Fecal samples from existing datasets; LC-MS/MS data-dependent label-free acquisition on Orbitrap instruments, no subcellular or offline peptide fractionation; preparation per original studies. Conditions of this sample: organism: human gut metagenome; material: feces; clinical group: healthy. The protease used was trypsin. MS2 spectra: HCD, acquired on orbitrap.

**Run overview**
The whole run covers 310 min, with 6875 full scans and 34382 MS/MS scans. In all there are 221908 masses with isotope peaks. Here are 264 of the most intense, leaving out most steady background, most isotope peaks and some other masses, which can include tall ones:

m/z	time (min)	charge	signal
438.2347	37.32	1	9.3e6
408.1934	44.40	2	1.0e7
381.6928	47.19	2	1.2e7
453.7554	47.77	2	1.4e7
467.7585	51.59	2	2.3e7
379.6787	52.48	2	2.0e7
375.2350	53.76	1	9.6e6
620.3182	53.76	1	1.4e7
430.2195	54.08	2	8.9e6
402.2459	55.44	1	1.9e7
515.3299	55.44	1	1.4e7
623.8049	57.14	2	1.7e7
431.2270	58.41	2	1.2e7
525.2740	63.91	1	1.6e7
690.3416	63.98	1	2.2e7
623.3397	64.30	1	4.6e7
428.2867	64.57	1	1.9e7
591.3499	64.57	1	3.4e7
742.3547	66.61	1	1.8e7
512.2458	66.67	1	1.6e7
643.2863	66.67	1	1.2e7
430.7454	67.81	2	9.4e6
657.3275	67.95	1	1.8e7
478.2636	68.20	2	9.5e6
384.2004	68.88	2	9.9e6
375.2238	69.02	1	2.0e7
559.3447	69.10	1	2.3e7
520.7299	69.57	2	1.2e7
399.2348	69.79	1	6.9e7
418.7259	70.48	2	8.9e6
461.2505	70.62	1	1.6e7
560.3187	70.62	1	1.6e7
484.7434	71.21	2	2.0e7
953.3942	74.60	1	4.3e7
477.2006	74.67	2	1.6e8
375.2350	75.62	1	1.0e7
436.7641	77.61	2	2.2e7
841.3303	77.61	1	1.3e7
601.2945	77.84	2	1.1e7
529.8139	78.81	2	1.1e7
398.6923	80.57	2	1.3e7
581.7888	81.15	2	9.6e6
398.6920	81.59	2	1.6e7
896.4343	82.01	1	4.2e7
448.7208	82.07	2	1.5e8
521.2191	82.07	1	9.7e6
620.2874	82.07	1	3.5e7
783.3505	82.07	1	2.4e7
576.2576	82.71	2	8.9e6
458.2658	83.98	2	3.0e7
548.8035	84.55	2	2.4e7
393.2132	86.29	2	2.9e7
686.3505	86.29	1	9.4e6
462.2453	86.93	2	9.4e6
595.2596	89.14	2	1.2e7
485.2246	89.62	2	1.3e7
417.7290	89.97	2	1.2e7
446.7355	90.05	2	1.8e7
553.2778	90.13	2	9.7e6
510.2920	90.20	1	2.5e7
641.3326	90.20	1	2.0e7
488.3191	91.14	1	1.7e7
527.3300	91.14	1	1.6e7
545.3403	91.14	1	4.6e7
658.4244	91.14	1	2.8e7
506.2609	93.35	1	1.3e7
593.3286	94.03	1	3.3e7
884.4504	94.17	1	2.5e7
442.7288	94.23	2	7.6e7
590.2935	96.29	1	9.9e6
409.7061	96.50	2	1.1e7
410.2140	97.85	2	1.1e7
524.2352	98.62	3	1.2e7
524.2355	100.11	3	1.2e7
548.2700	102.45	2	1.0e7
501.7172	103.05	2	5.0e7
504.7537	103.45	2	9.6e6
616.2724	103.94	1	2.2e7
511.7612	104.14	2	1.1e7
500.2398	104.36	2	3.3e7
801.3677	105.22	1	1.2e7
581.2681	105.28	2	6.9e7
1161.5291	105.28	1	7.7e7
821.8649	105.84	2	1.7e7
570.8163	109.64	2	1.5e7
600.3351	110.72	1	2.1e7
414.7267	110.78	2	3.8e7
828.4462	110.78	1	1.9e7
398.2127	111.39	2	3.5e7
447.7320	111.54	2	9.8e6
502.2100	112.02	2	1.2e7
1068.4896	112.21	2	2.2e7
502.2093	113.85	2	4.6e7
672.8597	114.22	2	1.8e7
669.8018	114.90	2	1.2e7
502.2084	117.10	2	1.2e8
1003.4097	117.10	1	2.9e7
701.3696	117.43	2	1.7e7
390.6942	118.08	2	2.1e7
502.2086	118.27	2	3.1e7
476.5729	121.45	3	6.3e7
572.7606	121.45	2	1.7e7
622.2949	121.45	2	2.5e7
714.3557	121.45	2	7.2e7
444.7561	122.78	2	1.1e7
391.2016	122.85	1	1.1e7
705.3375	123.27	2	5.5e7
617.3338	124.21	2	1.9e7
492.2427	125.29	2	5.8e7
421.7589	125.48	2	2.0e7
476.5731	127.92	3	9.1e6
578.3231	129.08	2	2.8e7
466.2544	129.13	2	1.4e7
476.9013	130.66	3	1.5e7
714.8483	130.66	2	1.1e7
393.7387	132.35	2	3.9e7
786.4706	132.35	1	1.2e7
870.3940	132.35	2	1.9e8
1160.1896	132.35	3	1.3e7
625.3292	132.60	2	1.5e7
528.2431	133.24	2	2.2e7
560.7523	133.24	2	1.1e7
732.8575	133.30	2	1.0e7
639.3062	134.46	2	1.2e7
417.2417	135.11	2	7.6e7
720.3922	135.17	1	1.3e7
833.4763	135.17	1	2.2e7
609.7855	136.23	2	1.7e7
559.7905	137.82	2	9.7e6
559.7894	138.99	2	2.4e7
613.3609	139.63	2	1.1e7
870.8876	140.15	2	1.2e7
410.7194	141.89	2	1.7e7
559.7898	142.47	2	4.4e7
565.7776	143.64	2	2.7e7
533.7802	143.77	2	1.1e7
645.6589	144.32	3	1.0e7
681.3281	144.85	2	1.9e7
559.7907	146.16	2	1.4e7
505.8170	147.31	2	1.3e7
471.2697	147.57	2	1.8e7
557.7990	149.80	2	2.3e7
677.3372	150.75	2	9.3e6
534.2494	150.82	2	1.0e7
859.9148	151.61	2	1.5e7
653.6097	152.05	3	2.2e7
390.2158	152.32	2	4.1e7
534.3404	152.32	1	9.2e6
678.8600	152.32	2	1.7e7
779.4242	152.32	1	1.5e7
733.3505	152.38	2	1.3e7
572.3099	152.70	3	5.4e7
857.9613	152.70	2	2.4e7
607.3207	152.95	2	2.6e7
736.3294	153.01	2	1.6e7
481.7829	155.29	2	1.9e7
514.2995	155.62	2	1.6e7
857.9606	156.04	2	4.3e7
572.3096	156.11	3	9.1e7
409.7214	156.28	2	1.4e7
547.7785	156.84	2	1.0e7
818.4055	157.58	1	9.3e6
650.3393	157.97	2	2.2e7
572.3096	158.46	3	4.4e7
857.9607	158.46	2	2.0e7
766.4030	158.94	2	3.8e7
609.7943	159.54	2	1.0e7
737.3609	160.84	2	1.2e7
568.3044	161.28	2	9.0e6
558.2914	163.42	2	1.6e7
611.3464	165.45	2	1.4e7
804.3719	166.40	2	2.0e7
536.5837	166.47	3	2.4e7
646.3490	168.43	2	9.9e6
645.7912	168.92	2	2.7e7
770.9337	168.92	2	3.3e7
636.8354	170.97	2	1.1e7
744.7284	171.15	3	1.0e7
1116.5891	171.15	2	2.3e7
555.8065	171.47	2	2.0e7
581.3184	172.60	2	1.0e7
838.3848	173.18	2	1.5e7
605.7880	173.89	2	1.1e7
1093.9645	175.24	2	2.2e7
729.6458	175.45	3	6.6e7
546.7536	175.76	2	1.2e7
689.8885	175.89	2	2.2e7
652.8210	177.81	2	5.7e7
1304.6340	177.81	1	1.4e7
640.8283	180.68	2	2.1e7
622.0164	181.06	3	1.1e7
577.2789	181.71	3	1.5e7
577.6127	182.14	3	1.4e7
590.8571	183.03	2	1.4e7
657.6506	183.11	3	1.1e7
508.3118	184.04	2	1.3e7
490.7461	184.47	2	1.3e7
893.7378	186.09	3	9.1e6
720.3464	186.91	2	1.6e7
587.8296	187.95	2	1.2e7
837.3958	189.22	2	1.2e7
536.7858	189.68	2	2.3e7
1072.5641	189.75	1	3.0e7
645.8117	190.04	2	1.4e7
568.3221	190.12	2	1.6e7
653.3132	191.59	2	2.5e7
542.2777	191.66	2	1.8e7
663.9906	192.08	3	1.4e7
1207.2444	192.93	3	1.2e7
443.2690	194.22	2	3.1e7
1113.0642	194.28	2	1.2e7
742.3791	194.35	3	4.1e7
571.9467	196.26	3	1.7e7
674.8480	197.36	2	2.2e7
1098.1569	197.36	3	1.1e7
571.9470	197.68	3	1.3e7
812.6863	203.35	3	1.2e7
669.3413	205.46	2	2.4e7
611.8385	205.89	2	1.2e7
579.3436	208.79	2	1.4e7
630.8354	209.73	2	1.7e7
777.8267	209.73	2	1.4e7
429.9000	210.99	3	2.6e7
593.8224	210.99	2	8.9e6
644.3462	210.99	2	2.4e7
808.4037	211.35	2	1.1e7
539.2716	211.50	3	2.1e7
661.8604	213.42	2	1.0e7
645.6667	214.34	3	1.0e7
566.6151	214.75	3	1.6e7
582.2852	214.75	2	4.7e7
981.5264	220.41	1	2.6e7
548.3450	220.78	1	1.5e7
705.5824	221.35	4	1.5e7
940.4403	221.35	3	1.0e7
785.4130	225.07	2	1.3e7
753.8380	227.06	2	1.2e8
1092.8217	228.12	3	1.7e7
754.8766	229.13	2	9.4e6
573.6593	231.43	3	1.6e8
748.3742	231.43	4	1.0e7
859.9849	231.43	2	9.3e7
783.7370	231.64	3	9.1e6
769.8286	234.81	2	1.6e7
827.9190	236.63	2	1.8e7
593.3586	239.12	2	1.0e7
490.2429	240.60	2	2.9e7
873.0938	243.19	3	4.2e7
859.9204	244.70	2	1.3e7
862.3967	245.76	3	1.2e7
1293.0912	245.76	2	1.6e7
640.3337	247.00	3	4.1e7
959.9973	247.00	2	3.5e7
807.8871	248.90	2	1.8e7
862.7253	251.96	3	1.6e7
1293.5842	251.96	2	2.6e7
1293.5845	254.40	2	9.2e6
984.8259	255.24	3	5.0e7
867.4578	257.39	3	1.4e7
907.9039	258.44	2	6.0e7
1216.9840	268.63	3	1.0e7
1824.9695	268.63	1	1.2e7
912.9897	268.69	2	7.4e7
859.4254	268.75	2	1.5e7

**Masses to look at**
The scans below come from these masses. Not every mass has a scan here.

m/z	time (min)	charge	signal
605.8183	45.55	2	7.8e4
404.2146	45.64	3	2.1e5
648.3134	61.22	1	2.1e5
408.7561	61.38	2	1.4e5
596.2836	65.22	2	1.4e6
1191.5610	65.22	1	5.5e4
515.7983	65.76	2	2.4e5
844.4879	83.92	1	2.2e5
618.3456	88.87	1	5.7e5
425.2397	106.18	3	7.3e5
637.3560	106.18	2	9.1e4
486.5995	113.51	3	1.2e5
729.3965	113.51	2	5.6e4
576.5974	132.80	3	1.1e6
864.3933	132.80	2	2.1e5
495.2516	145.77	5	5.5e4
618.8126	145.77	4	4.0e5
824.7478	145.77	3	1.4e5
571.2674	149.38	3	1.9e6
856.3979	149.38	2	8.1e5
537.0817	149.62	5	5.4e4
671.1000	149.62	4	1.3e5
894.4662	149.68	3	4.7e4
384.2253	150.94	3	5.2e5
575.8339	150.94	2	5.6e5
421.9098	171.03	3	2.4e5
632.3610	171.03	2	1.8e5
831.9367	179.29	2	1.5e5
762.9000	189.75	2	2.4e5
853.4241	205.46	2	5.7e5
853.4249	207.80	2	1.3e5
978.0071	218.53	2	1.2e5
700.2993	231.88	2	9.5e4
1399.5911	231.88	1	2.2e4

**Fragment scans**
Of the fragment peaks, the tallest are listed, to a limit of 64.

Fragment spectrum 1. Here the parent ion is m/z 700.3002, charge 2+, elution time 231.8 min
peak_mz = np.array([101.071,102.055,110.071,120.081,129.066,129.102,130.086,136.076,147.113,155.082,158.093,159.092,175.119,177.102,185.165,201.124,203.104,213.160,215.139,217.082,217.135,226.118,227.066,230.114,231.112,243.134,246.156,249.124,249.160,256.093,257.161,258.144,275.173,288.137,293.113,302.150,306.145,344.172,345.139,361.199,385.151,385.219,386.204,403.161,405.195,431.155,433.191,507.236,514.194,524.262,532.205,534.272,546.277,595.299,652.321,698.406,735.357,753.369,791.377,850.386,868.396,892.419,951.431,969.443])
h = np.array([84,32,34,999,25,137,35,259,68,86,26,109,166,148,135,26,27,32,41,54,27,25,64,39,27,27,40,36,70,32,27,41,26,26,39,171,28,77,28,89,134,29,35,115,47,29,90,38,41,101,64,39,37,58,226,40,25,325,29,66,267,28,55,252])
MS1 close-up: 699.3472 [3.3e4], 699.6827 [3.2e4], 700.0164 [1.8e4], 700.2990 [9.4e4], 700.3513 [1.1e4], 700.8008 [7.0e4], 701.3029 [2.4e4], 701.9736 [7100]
Likeliest peptide: [-17.0265]-QDGFTDTGAYWR (high)
Peaks accounted for: 101.071 [imm Q], 120.081 [imm F], 129.066 [internal GA], 136.076 [imm Y], 158.093 [y1-NH3], 159.092 [imm W], 175.119 [y1], 217.082 [internal TD], 227.066 [b2], 230.114 [internal TGA], 231.112 [internal FT-H2O], 249.124 [internal FT], 256.093 [a3], 288.137 [internal GFT-H2O], 306.145 [internal GFT], 344.172 [y2-NH3], 345.139 [internal DTGA], 361.199 [y2], 403.161 [a4], 431.155 [b4], 507.236 [y3-NH3], 514.194 [b5-H2O], 524.262 [y3], 532.205 [b5], 595.299 [y4], 652.321 [y5], 735.357 [y6-H2O], 753.369 [y6], 850.386 [y7-H2O], 868.396 [y7], 951.431 [y8-H2O], 969.443 [y8]

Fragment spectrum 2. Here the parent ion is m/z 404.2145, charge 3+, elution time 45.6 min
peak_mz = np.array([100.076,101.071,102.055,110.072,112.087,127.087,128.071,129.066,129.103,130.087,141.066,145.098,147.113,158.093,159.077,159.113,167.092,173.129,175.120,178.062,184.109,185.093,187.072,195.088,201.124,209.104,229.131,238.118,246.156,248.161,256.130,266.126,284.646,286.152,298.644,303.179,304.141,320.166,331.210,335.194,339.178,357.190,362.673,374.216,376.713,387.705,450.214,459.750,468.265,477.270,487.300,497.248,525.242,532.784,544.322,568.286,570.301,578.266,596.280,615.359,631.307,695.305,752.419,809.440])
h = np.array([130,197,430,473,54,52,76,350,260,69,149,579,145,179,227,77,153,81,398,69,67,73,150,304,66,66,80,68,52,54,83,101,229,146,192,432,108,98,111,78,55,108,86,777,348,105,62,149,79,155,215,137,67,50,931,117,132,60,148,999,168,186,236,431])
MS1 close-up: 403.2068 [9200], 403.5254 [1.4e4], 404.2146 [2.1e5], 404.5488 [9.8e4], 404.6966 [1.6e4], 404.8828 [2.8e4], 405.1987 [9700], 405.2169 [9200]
Likeliest peptide: unidentified

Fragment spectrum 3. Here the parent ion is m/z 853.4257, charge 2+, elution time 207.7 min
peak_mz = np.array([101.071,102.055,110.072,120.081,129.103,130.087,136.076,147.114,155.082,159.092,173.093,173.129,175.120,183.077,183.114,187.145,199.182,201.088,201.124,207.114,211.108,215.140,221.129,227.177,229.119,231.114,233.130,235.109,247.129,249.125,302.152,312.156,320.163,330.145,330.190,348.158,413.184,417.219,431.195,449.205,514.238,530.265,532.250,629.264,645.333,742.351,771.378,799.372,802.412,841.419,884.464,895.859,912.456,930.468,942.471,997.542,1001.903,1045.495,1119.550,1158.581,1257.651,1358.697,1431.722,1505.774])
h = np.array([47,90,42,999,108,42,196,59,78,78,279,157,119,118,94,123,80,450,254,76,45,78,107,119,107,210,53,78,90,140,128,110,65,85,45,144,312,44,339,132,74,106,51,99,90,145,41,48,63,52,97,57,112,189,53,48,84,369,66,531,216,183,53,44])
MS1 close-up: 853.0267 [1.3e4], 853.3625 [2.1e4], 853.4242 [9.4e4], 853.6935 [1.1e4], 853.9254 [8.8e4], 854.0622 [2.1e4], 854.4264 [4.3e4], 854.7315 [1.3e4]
Likeliest peptide: EAFTVIDQNRDGIID (high)
Peaks accounted for: 101.071 [imm Q], 102.055 [a1], 120.081 [imm F], 173.093 [a2], 173.129 [internal TV-CO], 183.077 [b2-H2O], 183.114 [internal TV-H2O], 199.182 [internal II-CO], 201.088 [b2], 201.124 [internal TV], 221.129 [internal FT-CO], 227.177 [internal II], 229.119 [y2-H2O], 231.114 [internal FT-H2O], 247.129 [y2], 249.125 [internal FT], 320.163 [a3], 330.145 [b3-H2O], 348.158 [b3], 431.195 [b4-H2O], 449.205 [b4], 514.238 [internal DQNR], 530.265 [b5-H2O], 802.412 [y7], 912.456 [y8-H2O], 930.468 [y8], 1045.495 [y9], 1158.581 [y10], 1257.651 [y11], 1358.697 [y12], 1505.774 [y13]

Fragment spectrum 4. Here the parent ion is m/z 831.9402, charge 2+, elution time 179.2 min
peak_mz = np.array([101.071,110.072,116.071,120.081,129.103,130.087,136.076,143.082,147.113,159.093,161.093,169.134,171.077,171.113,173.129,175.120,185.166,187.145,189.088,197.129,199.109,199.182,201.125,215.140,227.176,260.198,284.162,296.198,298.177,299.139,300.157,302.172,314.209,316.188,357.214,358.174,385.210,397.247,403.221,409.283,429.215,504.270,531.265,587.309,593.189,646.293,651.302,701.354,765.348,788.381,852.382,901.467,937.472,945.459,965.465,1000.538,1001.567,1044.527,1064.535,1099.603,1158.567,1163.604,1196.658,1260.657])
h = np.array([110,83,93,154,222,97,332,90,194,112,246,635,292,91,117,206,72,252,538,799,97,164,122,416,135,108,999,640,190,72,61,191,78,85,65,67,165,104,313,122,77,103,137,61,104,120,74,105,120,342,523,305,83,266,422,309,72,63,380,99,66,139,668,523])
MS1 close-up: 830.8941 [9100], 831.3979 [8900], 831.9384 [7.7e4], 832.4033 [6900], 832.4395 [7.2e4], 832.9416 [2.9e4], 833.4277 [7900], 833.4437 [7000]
Likeliest peptide: STLTPVVISNM[+15.9949]DEIK (high)
Peaks accounted for: 129.103 [y1-H2O], 130.087 [y1-NH3], 147.113 [y1], 161.093 [a2], 171.077 [b2-H2O], 189.088 [b2], 260.198 [y2], 284.162 [b3-H2O], 296.198 [internal PVV], 298.177 [internal TPV], 302.172 [b3], 316.188 [internal TLT], 385.210 [b4-H2O], 397.247 [internal TPVV], 403.221 [b4], 409.283 [internal PVVI], 504.270 [y4], 587.309 [y5-CH4SO], 651.302 [y5], 701.354 [y6-CH4SO], 765.348 [y6], 788.381 [y7-CH4SO], 852.382 [y7], 901.467 [y8-CH4SO], 965.465 [y8], 1000.538 [y9-CH4SO], 1064.535 [y9], 1099.603 [y10-CH4SO], 1163.604 [y10], 1196.658 [y11-CH4SO], 1260.657 [y11]

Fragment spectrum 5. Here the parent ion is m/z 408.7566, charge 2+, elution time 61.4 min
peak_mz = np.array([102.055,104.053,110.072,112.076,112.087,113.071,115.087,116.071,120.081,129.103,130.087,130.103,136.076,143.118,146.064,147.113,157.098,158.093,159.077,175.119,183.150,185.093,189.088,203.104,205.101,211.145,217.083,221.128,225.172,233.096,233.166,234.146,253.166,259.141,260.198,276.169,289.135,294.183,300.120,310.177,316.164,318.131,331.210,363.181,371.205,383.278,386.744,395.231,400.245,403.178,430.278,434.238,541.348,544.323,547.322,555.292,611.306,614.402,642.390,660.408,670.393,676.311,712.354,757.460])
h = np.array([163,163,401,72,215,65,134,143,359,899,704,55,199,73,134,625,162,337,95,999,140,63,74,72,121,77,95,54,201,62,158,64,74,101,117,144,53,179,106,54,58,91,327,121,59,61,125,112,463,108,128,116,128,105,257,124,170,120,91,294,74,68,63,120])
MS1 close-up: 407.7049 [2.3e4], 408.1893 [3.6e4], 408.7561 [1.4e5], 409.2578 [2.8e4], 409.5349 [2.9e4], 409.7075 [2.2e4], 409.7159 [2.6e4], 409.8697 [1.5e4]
Likeliest peptide: RLLTGTR (high)
Peaks accounted for: 112.087 [imm R-NH3], 158.093 [y1-NH3], 175.119 [y1], 253.166 [b2-NH3], 259.141 [y2-NH3], 276.169 [y2], 316.164 [y3-NH3], 383.278 [b3], 400.245 [parent-NH3++], 434.238 [y4], 541.348 [b5], 547.322 [y5], 614.402 [a6], 642.390 [b6], 660.408 [y6]

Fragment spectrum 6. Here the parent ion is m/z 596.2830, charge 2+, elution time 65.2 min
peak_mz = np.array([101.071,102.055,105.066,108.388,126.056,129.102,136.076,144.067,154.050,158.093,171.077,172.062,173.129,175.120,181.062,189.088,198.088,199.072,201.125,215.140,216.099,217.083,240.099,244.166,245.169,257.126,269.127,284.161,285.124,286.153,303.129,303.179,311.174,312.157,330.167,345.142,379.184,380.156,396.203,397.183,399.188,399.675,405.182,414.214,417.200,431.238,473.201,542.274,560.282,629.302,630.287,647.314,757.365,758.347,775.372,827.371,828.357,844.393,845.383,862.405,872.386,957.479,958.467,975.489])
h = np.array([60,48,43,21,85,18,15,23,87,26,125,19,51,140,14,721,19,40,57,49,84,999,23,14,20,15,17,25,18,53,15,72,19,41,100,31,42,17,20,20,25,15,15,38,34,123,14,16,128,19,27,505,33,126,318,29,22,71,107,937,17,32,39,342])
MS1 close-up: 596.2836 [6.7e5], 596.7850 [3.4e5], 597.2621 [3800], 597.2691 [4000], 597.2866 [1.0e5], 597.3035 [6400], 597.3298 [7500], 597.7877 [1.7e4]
Likeliest peptide: SELSQSEQQR (high)
Peaks accounted for: 101.071 [imm Q], 102.055 [imm E], 158.093 [y1-NH3], 173.129 [internal LS-CO], 175.120 [y1], 189.088 [a2], 198.088 [internal SQ-H2O], 199.072 [b2-H2O], 201.125 [internal LS], 216.099 [internal SQ], 217.083 [b2], 257.126 [internal QQ], 286.153 [y2-NH3], 303.129 [internal SQS], 303.179 [y2], 312.157 [b3-H2O], 330.167 [b3], 345.142 [internal QSE], 379.184 [y6-H2O++], 399.188 [b4-H2O], 414.214 [y3-NH3], 417.200 [b4], 431.238 [y3], 473.201 [internal QSEQ], 542.274 [y4-H2O], 560.282 [y4], 629.302 [y5-H2O], 630.287 [y5-NH3], 647.314 [y5], 757.365 [y6-H2O], 758.347 [y6-NH3], 775.372 [y6], 844.393 [y7-H2O], 845.383 [y7-NH3], 862.405 [y7], 957.479 [y8-H2O], 958.467 [y8-NH3], 975.489 [y8]

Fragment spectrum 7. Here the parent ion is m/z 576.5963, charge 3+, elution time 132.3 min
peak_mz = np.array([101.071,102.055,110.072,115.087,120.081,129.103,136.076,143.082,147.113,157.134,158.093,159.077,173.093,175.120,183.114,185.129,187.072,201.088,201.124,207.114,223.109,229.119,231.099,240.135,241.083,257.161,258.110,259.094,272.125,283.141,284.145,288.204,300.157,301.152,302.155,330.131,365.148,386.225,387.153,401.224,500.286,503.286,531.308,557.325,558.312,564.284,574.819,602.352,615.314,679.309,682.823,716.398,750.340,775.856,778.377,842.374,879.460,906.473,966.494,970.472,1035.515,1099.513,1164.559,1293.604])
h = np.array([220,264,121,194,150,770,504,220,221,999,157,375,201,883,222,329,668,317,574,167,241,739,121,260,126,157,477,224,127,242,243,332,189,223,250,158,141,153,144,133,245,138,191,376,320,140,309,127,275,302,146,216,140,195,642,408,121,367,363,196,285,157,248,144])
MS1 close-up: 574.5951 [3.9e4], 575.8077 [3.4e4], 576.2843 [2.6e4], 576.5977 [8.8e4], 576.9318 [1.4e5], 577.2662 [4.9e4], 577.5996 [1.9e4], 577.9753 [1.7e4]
Likeliest peptide: IDAAEEEKYDM[+15.9949]EIR (high)
Peaks accounted for: 102.055 [imm E], 136.076 [imm Y], 158.093 [y1-NH3], 175.120 [y1], 201.124 [a2], 229.119 [b2], 258.110 [internal DAA], 272.125 [internal AAE], 288.204 [y2], 300.157 [b3], 330.131 [internal AEE], 387.153 [internal DAAE], 500.286 [y4-CH4SO], 564.284 [y4], 615.314 [y5-CH4SO], 679.309 [y5], 750.340 [y12++], 778.377 [y6-CH4SO], 842.374 [y6], 906.473 [y7-CH4SO], 970.472 [y7], 1035.515 [y8-CH4SO], 1099.513 [y8], 1164.559 [y9-CH4SO], 1293.604 [y10-CH4SO]

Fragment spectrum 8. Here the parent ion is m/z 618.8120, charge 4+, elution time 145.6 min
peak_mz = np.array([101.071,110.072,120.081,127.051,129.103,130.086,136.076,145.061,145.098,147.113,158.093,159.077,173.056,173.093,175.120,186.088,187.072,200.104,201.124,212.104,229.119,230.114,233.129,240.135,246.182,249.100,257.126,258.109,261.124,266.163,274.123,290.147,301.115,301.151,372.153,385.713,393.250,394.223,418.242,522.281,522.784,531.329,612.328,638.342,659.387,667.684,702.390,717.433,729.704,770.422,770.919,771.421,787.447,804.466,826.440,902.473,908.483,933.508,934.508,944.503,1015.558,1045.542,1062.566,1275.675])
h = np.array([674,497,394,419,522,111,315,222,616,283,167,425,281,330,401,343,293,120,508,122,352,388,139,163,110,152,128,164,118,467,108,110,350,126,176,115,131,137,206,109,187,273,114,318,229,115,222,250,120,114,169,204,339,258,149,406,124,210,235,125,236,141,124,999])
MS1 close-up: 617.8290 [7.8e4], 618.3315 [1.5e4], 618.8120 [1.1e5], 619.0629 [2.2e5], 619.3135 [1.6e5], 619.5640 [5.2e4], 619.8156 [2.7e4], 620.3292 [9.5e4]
Likeliest peptide: GDIDANAFQHKPYLDQQLKDR (high)
Peaks accounted for: 101.071 [imm Q], 110.072 [imm H], 120.081 [imm F], 136.076 [imm Y], 145.061 [a2], 158.093 [y1-NH3], 159.077 [internal DA-CO], 173.056 [b2], 175.120 [y1], 186.088 [internal AN], 187.072 [internal DA], 201.124 [internal DI-CO], 229.119 [internal DI], 233.129 [internal PY-CO], 257.126 [internal QQ], 261.124 [internal PY], 266.163 [internal HK], 290.147 [y2], 301.115 [internal DAN], 372.153 [internal DQQ], 385.713 [y6-NH3++], 394.223 [y6++], 418.242 [y3], 531.329 [y4], 638.342 [y10++], 659.387 [y5], 667.684 [y16+++], 702.390 [y11++], 729.704 [y18+++], 770.422 [y6-NH3], 770.919 [y12++], 771.421 [y12++ 13C], 787.447 [y6], 826.440 [y13-NH3++], 902.473 [y7], 908.483 [y14++], 1015.558 [y8], 1275.675 [y10]

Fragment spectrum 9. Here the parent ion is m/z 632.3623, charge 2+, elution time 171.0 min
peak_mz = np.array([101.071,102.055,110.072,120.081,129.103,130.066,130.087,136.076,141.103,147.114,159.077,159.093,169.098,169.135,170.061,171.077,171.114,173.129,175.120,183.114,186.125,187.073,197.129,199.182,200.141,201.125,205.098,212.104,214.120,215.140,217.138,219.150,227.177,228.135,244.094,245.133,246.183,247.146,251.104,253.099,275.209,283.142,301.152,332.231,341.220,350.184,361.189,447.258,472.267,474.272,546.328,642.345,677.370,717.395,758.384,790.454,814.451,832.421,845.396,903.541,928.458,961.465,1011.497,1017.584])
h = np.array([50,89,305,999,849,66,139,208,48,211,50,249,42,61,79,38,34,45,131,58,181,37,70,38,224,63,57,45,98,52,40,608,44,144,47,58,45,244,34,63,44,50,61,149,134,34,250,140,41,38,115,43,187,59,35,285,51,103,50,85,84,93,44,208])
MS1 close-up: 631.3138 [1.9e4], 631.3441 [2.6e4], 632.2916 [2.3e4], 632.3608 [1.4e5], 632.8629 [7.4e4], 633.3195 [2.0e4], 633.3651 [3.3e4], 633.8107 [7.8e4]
Likeliest peptide: FVNILMVDGKK (high)
Peaks accounted for: 120.081 [imm F], 129.103 [y1-H2O], 130.087 [y1-NH3], 147.114 [y1], 186.125 [internal GK], 199.182 [internal IL-CO], 200.141 [internal NI-CO], 214.120 [internal VN], 217.138 [internal LM-CO], 219.150 [a2], 227.177 [internal IL], 228.135 [internal NI], 245.133 [internal LM], 247.146 [b2], 275.209 [y2], 301.152 [internal DGK], 332.231 [y3], 341.220 [internal NIL], 361.189 [b3], 447.258 [y4], 474.272 [b4], 546.328 [y5], 677.370 [y6], 790.454 [y7], 903.541 [y8], 1017.584 [y9]

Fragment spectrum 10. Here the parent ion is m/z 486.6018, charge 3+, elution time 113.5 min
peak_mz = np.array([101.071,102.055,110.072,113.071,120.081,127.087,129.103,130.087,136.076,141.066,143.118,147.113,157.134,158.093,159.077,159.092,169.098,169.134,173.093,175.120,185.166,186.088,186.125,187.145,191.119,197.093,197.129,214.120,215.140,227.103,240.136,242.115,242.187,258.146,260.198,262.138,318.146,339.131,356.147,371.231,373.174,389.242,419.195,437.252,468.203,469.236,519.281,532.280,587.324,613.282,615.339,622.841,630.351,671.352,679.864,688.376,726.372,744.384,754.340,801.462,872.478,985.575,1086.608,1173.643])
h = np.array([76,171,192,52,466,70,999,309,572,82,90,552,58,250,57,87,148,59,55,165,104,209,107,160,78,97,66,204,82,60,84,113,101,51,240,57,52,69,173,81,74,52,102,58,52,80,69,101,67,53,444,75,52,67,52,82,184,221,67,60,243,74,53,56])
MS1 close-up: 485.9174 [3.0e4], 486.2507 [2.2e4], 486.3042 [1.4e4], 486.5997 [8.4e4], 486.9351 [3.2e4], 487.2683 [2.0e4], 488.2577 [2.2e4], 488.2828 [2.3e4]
Likeliest peptide: VNASTLKEPEEIK (high)
Peaks accounted for: 102.055 [imm E], 129.103 [y1-H2O], 130.087 [y1-NH3], 147.113 [y1], 186.125 [a2], 197.093 [b2-NH3], 214.120 [b2], 242.187 [y2-H2O], 260.198 [y2], 356.147 [internal EPE], 371.231 [y3-H2O], 389.242 [y3], 587.324 [y10++], 615.339 [y5], 622.841 [y11++], 671.352 [y12-NH3++], 679.864 [y12++], 726.372 [y6-H2O], 744.384 [y6], 872.478 [y7], 1086.608 [y9], 1173.643 [y10]

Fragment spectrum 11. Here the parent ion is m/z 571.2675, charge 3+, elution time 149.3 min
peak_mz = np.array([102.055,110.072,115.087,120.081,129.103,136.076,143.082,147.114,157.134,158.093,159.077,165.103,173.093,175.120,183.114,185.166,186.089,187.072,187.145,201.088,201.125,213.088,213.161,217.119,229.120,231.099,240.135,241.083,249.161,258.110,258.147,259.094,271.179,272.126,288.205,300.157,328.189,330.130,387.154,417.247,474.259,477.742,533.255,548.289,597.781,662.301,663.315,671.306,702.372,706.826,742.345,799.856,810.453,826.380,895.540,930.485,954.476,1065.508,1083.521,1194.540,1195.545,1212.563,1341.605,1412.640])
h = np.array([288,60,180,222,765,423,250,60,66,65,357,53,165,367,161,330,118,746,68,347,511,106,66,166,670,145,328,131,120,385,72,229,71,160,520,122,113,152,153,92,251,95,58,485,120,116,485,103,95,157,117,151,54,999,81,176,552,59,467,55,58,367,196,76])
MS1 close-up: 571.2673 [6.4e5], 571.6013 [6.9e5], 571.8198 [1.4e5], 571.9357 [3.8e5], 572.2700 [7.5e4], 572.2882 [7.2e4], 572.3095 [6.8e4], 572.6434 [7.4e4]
Compared with scan 7, the neutral mass is about 15.99 Da lighter. Shared peaks include scan 7's b2, b3, y1 and y2. Shifted by that mass: scan 7's y4 to 548.289, y5 to 663.315, y6 to 826.380, y7 to 954.476, y8 to 1083.521.
Likeliest peptide: IDAAEEEKYDMEIR (high)
Peaks accounted for: 102.055 [imm E], 115.087 [internal AA-CO], 136.076 [imm Y], 143.082 [internal AA], 158.093 [y1-NH3], 159.077 [internal DA-CO], 173.093 [internal AE-CO], 175.120 [y1], 187.072 [internal DA], 201.088 [internal AE], 201.125 [a2], 229.120 [b2], 231.099 [internal EE-CO], 240.135 [internal EK-H2O], 241.083 [internal EE-H2O], 258.110 [internal DAA], 258.147 [internal EK], 259.094 [internal EE], 271.179 [y2-NH3], 272.126 [internal AAE], 288.205 [y2], 300.157 [b3], 330.130 [internal AEE], 387.154 [internal DAAE], 417.247 [y3], 477.742 [y7++], 533.255 [y8-H2O++], 548.289 [y4], 597.781 [y9-H2O++], 662.301 [y10-H2O++], 663.315 [y5], 671.306 [y10++], 706.826 [y11++], 742.345 [y12++], 799.856 [y13++], 826.380 [y6], 954.476 [y7], 1065.508 [y8-H2O], 1083.521 [y8], 1195.545 [y9-NH3], 1212.563 [y9], 1341.605 [y10], 1412.640 [y11]
Probably mixed in: LVDIVEPTEK, 2+, precursor 571.82. Ions: 147.114 [y1], 213.161 [b2], 328.189 [b3], 474.259 [y4], 702.372 [y6], 930.485 [y8]

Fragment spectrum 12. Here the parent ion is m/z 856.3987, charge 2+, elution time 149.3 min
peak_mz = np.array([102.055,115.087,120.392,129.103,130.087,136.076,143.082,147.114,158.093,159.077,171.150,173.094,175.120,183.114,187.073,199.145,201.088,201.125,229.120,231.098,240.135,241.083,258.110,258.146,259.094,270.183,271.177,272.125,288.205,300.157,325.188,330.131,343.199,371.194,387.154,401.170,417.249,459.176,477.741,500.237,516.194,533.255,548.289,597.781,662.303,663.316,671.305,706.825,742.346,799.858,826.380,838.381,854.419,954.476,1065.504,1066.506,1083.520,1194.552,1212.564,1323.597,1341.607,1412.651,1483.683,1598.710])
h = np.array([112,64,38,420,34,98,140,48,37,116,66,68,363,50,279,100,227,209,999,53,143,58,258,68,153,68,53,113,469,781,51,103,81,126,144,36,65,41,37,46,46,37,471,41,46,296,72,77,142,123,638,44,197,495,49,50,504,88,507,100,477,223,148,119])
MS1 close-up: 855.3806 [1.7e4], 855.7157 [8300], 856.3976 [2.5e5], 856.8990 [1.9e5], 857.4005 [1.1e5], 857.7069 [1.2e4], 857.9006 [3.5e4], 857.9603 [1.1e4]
Same neutral mass as scan 11, in a different charge state and at about the same time. The peaks in common include scan 11's y8, y9, y10, y10++, y11, y11++, y12++ and y13++.
Likeliest peptide: IDAAEEEKYDMEIR (high)
Peaks accounted for: 102.055 [imm E], 115.087 [internal AA-CO], 136.076 [imm Y], 143.082 [internal AA], 158.093 [y1-NH3], 159.077 [internal DA-CO], 173.094 [internal AE-CO], 175.120 [y1], 187.073 [internal DA], 201.088 [internal AE], 201.125 [a2], 229.120 [b2], 231.098 [internal EE-CO], 240.135 [internal EK-H2O], 241.083 [internal EE-H2O], 258.110 [internal DAA], 258.146 [internal EK], 259.094 [internal EE], 271.177 [y2-NH3], 272.125 [internal AAE], 288.205 [y2], 300.157 [b3], 330.131 [internal AEE], 343.199 [a4], 371.194 [b4], 387.154 [internal DAAE], 401.170 [internal AAEE], 417.249 [y3], 459.176 [internal AEEE], 477.741 [y7++], 500.237 [b5], 533.255 [y8-H2O++], 548.289 [y4], 597.781 [y9-H2O++], 662.303 [y10-H2O++], 663.316 [y5], 671.305 [y10++], 706.825 [y11++], 742.346 [y12++], 799.858 [y13++], 826.380 [y6], 954.476 [y7], 1065.504 [y8-H2O], 1066.506 [y8-H2O 13C], 1083.520 [y8], 1194.552 [y9-H2O], 1212.564 [y9], 1323.597 [y10-H2O], 1341.607 [y10], 1412.651 [y11], 1483.683 [y12], 1598.710 [y13]

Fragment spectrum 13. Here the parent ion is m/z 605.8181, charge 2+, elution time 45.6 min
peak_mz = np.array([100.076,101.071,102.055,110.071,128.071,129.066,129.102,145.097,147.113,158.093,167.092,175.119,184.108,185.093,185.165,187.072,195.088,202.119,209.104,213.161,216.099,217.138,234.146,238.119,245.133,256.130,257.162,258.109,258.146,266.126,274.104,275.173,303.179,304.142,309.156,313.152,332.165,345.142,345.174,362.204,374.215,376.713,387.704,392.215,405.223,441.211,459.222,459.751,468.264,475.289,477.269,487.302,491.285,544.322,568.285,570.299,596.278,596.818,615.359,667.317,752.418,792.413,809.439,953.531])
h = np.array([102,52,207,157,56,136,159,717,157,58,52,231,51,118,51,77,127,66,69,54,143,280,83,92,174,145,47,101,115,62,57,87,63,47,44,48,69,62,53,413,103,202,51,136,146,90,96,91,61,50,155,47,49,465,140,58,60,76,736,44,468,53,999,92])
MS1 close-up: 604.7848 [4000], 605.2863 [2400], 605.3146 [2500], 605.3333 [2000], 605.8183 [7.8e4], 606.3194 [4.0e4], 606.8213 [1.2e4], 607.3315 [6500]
Likeliest peptide: not identified

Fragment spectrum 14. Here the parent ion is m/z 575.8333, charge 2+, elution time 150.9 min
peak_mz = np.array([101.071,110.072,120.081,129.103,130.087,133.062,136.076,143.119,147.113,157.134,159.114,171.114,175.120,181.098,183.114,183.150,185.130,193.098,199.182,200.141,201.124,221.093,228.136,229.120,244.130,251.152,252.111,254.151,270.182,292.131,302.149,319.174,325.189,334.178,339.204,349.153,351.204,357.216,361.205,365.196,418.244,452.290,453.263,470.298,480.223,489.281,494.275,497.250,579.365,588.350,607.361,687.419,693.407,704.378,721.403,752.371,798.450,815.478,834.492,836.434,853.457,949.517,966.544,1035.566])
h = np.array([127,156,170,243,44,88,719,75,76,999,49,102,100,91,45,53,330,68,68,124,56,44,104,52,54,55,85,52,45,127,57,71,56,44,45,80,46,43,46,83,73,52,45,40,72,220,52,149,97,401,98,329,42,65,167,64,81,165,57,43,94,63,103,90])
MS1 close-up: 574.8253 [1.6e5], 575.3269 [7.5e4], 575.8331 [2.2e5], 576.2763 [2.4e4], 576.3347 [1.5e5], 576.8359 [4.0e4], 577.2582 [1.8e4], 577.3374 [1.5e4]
Likeliest peptide: AILDKLHNLN (high)
Peaks accounted for: 110.072 [imm H], 133.062 [y1], 157.134 [a2], 185.130 [b2], 228.136 [y2-H2O], 229.120 [y2-NH3], 357.216 [internal LDK], 361.205 [y6-NH3++], 365.196 [internal LHN], 453.263 [b8++], 470.298 [internal ILDK], 480.223 [y4-NH3], 494.275 [internal DKLH], 497.250 [y4], 721.403 [y6-NH3], 836.434 [y7-NH3], 853.457 [y7], 949.517 [y8-NH3], 966.544 [y8]

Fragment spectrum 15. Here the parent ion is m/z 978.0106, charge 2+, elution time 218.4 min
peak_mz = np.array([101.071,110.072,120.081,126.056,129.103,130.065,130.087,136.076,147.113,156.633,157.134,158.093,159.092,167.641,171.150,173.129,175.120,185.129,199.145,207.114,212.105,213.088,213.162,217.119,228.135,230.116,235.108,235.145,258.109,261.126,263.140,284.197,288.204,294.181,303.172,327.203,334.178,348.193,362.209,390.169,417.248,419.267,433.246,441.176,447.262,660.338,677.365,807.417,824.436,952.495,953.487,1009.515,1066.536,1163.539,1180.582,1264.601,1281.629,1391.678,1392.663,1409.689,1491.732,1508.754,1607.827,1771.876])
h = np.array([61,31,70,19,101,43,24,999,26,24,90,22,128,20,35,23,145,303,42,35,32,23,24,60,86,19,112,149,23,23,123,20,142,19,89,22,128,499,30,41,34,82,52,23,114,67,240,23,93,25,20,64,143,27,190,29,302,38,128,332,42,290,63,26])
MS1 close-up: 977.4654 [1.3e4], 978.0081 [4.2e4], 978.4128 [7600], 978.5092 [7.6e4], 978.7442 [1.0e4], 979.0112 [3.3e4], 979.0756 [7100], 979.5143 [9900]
Likeliest peptide: IAYVVQTNGGQFPYELR (high)
Peaks accounted for: 101.071 [imm Q], 120.081 [imm F], 136.076 [imm Y], 157.134 [a2], 158.093 [y1-NH3], 171.150 [internal VV-CO], 175.120 [y1], 185.129 [b2], 199.145 [internal VV], 207.114 [internal AY-CO], 212.105 [internal QT-H2O], 228.135 [internal VQ], 230.116 [internal QT], 235.108 [internal AY], 235.145 [internal YV-CO], 261.126 [internal PY], 263.140 [internal YV], 288.204 [y2], 327.203 [internal VVQ], 334.178 [internal AYV], 348.193 [b3], 362.209 [internal YVV], 390.169 [internal PYE], 417.248 [y3], 419.267 [a4], 433.246 [internal AYVV], 447.262 [b4], 660.338 [y5-NH3], 677.365 [y5], 824.436 [y6], 952.495 [y7], 1009.515 [y8], 1066.536 [y9], 1180.582 [y10], 1264.601 [y11-NH3], 1281.629 [y11], 1391.678 [y12-H2O], 1392.663 [y12-NH3], 1409.689 [y12], 1491.732 [y13-NH3], 1508.754 [y13], 1607.827 [y14]

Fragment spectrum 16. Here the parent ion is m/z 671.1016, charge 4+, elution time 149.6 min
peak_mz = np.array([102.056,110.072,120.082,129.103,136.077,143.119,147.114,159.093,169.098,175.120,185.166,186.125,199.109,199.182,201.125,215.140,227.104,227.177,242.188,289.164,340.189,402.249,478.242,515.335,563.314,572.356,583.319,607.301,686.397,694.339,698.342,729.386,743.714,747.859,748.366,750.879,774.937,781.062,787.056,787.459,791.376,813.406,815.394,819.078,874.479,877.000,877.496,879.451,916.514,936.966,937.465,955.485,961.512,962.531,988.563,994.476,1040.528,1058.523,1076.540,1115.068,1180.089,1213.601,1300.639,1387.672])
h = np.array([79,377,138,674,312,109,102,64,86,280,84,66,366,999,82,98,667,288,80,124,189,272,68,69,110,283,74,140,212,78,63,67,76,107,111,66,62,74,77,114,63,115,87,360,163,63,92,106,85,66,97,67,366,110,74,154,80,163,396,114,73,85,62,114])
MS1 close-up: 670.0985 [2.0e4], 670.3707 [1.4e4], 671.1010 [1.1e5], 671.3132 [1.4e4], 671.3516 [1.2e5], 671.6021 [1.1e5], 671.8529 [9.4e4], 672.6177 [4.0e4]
Likeliest peptide: ILPELKDDKEISSHDSSTNGLINR (high)
Peaks accounted for: 102.056 [imm E], 110.072 [imm H], 175.120 [y1], 199.109 [internal PE-CO], 199.182 [a2], 201.125 [internal IS], 227.104 [internal PE], 227.177 [b2], 242.188 [internal LK], 289.164 [y2], 340.189 [internal LPE], 402.249 [y3], 515.335 [y4], 572.356 [y5], 607.301 [y11++], 686.397 [y6], 694.339 [y13++], 698.342 [internal PELKDD], 743.714 [y20+++], 750.879 [y14++], 815.394 [y15++], 819.078 [y22+++], 874.479 [y8], 879.451 [y16++], 936.966 [y17++], 937.465 [y17++ 13C], 961.512 [y9], 994.476 [y18++], 1058.523 [y19++], 1076.540 [y10], 1115.068 [y20++], 1213.601 [y11], 1300.639 [y12], 1387.672 [y13]

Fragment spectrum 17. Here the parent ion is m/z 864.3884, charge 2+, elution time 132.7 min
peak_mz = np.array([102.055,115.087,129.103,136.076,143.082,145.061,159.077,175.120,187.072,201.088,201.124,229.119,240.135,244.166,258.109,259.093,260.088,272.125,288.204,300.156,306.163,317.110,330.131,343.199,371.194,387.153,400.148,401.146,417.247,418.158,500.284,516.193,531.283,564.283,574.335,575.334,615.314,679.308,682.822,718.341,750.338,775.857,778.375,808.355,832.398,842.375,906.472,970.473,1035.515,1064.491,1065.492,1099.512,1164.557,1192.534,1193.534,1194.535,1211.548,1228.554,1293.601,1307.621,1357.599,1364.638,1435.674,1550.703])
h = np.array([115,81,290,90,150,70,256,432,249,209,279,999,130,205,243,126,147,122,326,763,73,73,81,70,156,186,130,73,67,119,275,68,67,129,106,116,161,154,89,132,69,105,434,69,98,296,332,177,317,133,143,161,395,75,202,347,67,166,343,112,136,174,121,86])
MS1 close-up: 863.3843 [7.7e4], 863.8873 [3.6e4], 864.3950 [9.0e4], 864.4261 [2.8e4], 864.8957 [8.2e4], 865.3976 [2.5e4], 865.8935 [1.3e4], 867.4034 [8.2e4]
The same neutral mass as scan 7, in a different charge state and at about the same time. The peaks in common include that scan's y1, y2, y4, y5, y6, y7, y8 and y12++.
Likeliest peptide: IDAAEEEKYDM[+15.9949]EIR (fairly high)
Peaks accounted for: 102.055 [imm E], 136.076 [imm Y], 175.120 [y1], 201.124 [a2], 229.119 [b2], 258.109 [internal DAA], 272.125 [internal AAE], 288.204 [y2], 300.156 [b3], 330.131 [internal AEE], 343.199 [a4], 371.194 [b4], 387.153 [internal DAAE], 417.247 [y3], 500.284 [y4-CH4SO], 564.283 [y4], 615.314 [y5-CH4SO], 679.308 [y5], 718.341 [y12-CH4SO++], 750.338 [y12++], 778.375 [y6-CH4SO], 832.398 [parent-CH4SO++], 842.375 [y6], 906.472 [y7-CH4SO], 970.473 [y7], 1035.515 [y8-CH4SO], 1099.512 [y8], 1164.557 [y9-CH4SO], 1228.554 [y9], 1293.601 [y10-CH4SO], 1357.599 [y10], 1364.638 [y11-CH4SO], 1435.674 [y12-CH4SO], 1550.703 [y13-CH4SO]

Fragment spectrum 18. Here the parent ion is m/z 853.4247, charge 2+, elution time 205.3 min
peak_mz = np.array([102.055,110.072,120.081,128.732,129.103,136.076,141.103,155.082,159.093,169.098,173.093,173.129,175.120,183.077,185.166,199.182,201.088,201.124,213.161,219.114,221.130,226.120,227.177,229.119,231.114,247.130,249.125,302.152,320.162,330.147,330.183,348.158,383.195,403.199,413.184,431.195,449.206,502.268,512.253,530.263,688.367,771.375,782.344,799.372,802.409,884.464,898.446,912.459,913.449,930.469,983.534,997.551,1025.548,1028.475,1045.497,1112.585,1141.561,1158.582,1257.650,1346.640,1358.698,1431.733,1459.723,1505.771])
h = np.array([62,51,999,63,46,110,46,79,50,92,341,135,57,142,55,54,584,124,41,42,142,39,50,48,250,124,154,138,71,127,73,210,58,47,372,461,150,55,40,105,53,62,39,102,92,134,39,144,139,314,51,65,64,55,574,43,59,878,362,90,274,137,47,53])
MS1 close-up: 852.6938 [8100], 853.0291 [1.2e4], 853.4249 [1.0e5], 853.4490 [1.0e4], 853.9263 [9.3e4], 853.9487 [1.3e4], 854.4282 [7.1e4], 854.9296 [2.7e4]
The same precursor as scan 3, but 2 min earlier. The peaks in common include that scan's y2, y7, y8, y9, y10, y11, y12 and y13.
Likeliest peptide: EAFTVIDQNRDGIID (high)
Peaks accounted for: 102.055 [a1], 120.081 [imm F], 173.093 [a2], 173.129 [internal TV-CO], 183.077 [b2-H2O], 185.166 [internal VI-CO], 199.182 [internal II-CO], 201.088 [b2], 201.124 [internal TV], 213.161 [internal VI], 219.114 [internal AF], 221.130 [internal FT-CO], 227.177 [internal II], 229.119 [y2-H2O], 231.114 [internal FT-H2O], 247.130 [y2], 249.125 [internal FT], 320.162 [a3], 330.147 [b3-H2O], 348.158 [b3], 431.195 [b4-H2O], 449.206 [b4], 530.263 [b5-H2O], 688.367 [y6], 802.409 [y7], 912.459 [y8-H2O], 913.449 [y8-NH3], 930.469 [y8], 1028.475 [y9-NH3], 1045.497 [y9], 1141.561 [y10-NH3], 1158.582 [y10], 1257.650 [y11], 1346.640 [b12], 1358.698 [y12], 1431.733 [a13], 1459.723 [b13], 1505.771 [y13]

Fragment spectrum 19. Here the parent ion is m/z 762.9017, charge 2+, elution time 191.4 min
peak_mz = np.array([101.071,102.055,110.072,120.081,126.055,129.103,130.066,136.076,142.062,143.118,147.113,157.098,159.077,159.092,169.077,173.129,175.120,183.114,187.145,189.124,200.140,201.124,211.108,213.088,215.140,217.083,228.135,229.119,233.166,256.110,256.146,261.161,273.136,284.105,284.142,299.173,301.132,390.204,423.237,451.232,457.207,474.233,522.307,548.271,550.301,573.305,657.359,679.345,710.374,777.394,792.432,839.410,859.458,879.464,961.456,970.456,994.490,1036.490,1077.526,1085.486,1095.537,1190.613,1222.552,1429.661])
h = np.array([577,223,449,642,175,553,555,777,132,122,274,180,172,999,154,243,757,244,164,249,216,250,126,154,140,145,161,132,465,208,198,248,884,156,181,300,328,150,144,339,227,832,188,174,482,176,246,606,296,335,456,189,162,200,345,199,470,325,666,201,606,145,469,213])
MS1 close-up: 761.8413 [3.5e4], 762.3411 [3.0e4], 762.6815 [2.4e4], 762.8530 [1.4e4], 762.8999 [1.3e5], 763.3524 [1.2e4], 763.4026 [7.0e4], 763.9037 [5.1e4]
Likeliest peptide: LAEHVELSDTIQVA (high)
Peaks accounted for: 101.071 [imm Q], 102.055 [imm E], 110.072 [imm H], 189.124 [y2], 299.173 [y3-H2O], 423.237 [a4], 451.232 [b4], 522.307 [a5], 548.271 [b10++], 550.301 [b5], 679.345 [b6], 792.432 [b7], 879.464 [b8], 994.490 [b9], 1077.526 [b10-H2O], 1095.537 [b10], 1190.613 [b11-H2O]

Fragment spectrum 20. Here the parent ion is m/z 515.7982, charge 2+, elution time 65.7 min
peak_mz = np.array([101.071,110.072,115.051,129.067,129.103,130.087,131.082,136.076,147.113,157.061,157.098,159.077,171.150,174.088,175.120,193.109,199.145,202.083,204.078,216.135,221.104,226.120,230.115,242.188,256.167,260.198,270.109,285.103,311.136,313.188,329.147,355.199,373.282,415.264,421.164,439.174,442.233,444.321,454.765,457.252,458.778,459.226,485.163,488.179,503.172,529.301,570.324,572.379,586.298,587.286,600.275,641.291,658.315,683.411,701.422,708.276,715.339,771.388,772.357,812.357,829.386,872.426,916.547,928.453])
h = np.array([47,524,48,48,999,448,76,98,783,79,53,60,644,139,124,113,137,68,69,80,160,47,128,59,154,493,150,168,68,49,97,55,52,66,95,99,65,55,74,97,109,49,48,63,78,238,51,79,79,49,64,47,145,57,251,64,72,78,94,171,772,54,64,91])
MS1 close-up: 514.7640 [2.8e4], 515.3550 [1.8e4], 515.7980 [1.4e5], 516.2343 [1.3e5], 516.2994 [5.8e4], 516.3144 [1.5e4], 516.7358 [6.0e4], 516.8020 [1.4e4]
Likeliest peptide: NSKEQALLK (high)
Peaks accounted for: 101.071 [imm Q], 129.103 [y1-H2O], 130.087 [y1-NH3], 147.113 [y1], 174.088 [a2], 202.083 [b2], 230.115 [b4++], 242.188 [y2-H2O], 260.198 [y2], 311.136 [internal EQA-H2O], 313.188 [internal QAL], 329.147 [internal EQA], 373.282 [y3], 415.264 [y7++], 442.233 [internal EQAL], 444.321 [y4], 458.778 [y8++], 459.226 [b4], 572.379 [y5], 587.286 [b5], 641.291 [b6-NH3], 658.315 [b6], 683.411 [y6-H2O], 701.422 [y6], 916.547 [y8]

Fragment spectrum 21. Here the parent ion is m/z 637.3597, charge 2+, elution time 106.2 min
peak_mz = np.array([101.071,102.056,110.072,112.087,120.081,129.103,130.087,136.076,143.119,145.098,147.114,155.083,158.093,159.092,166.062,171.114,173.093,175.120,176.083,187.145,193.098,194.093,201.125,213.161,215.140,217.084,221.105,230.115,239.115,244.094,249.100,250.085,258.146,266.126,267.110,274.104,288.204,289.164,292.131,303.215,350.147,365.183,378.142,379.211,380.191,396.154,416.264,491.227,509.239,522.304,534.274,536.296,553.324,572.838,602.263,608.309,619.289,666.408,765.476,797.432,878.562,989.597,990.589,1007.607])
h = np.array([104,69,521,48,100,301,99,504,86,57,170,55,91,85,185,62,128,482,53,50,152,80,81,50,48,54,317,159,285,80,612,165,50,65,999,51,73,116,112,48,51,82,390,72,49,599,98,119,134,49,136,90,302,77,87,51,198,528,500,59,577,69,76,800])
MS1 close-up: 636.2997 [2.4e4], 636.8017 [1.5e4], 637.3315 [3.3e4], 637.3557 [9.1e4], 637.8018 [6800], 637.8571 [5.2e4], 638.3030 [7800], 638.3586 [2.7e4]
Likeliest peptide: EHELVLHQLR (high)
Peaks accounted for: 101.071 [imm Q], 102.056 [a1], 110.072 [imm H], 112.087 [imm R-NH3], 158.093 [y1-NH3], 175.120 [y1], 213.161 [internal LV], 239.115 [a2], 249.100 [b2-H2O], 266.126 [internal HQ], 267.110 [b2], 288.204 [y2], 378.142 [b3-H2O], 379.211 [internal LHQ], 396.154 [b3], 416.264 [y3], 491.227 [b4-H2O], 509.239 [b4], 536.296 [y4-NH3], 553.324 [y4], 572.838 [y9++], 608.309 [b5], 666.408 [y5], 765.476 [y6], 878.562 [y7], 989.597 [y8-H2O], 1007.607 [y8]

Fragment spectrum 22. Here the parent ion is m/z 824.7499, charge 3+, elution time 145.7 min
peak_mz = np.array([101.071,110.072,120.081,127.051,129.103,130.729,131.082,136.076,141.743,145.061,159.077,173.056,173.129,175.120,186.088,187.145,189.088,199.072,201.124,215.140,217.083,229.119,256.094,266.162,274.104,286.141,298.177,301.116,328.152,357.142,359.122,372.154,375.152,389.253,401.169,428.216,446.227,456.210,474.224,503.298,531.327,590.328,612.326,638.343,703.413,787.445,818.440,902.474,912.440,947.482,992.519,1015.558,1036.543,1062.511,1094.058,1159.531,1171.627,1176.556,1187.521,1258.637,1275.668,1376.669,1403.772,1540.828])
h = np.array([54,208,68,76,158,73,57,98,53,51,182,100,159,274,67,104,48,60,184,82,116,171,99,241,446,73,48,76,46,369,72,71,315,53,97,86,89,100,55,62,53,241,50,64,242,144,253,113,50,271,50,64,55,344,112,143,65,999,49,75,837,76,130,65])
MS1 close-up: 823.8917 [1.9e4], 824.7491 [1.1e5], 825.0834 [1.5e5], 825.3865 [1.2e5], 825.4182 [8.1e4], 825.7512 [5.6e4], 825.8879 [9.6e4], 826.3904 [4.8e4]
The same neutral mass as scan 8, at another charge and at about the same time. Shared peaks include scan 8's b2, y1, y4, y6, y7, y8, y10 and y10++.
Likeliest peptide: GDIDANAFQHKPYLDQQLKDR (high)
Peaks accounted for: 101.071 [imm Q], 110.072 [imm H], 120.081 [imm F], 136.076 [imm Y], 145.061 [a2], 173.056 [b2], 175.120 [y1], 286.141 [b3], 301.116 [internal DAN], 372.154 [internal DQQ], 401.169 [b4], 531.327 [y4], 638.343 [y10++], 787.445 [y6], 902.474 [y7], 992.519 [y16-NH3++], 1015.558 [y8], 1036.543 [y17++], 1094.058 [y18++], 1258.637 [y10-NH3], 1275.668 [y10], 1403.772 [y11], 1540.828 [y12]

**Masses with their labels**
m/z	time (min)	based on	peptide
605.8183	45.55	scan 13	unknown
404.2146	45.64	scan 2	unknown
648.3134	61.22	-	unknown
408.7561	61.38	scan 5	RLLTGTR
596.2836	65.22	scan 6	SELSQSEQQR
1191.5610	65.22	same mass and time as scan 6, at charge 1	SELSQSEQQR
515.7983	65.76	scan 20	NSKEQALLK
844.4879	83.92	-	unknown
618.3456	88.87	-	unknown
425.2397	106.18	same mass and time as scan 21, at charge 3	EHELVLHQLR
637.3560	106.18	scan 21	EHELVLHQLR
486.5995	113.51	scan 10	VNASTLKEPEEIK
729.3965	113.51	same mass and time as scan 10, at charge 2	VNASTLKEPEEIK
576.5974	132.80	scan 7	IDAAEEEKYDM[+15.9949]EIR
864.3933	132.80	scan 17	IDAAEEEKYDM[+15.9949]EIR
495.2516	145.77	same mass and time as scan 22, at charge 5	GDIDANAFQHKPYLDQQLKDR
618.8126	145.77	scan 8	GDIDANAFQHKPYLDQQLKDR
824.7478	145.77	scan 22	GDIDANAFQHKPYLDQQLKDR
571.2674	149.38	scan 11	IDAAEEEKYDMEIR
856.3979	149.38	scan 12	IDAAEEEKYDMEIR
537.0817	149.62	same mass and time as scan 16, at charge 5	ILPELKDDKEISSHDSSTNGLINR
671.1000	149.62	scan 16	ILPELKDDKEISSHDSSTNGLINR
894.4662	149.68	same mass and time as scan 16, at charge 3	ILPELKDDKEISSHDSSTNGLINR
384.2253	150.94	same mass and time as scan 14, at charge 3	AILDKLHNLN
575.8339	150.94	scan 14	AILDKLHNLN
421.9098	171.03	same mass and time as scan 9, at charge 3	FVNILMVDGKK
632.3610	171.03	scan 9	FVNILMVDGKK
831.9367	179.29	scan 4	STLTPVVISNM[+15.9949]DEIK
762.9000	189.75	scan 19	LAEHVELSDTIQVA
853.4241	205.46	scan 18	EAFTVIDQNRDGIID
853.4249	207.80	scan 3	EAFTVIDQNRDGIID
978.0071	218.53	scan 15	IAYVVQTNGGQFPYELR
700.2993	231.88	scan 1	[-17.0265]-QDGFTDTGAYWR
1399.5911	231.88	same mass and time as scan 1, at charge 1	[-17.0265]-QDGFTDTGAYWR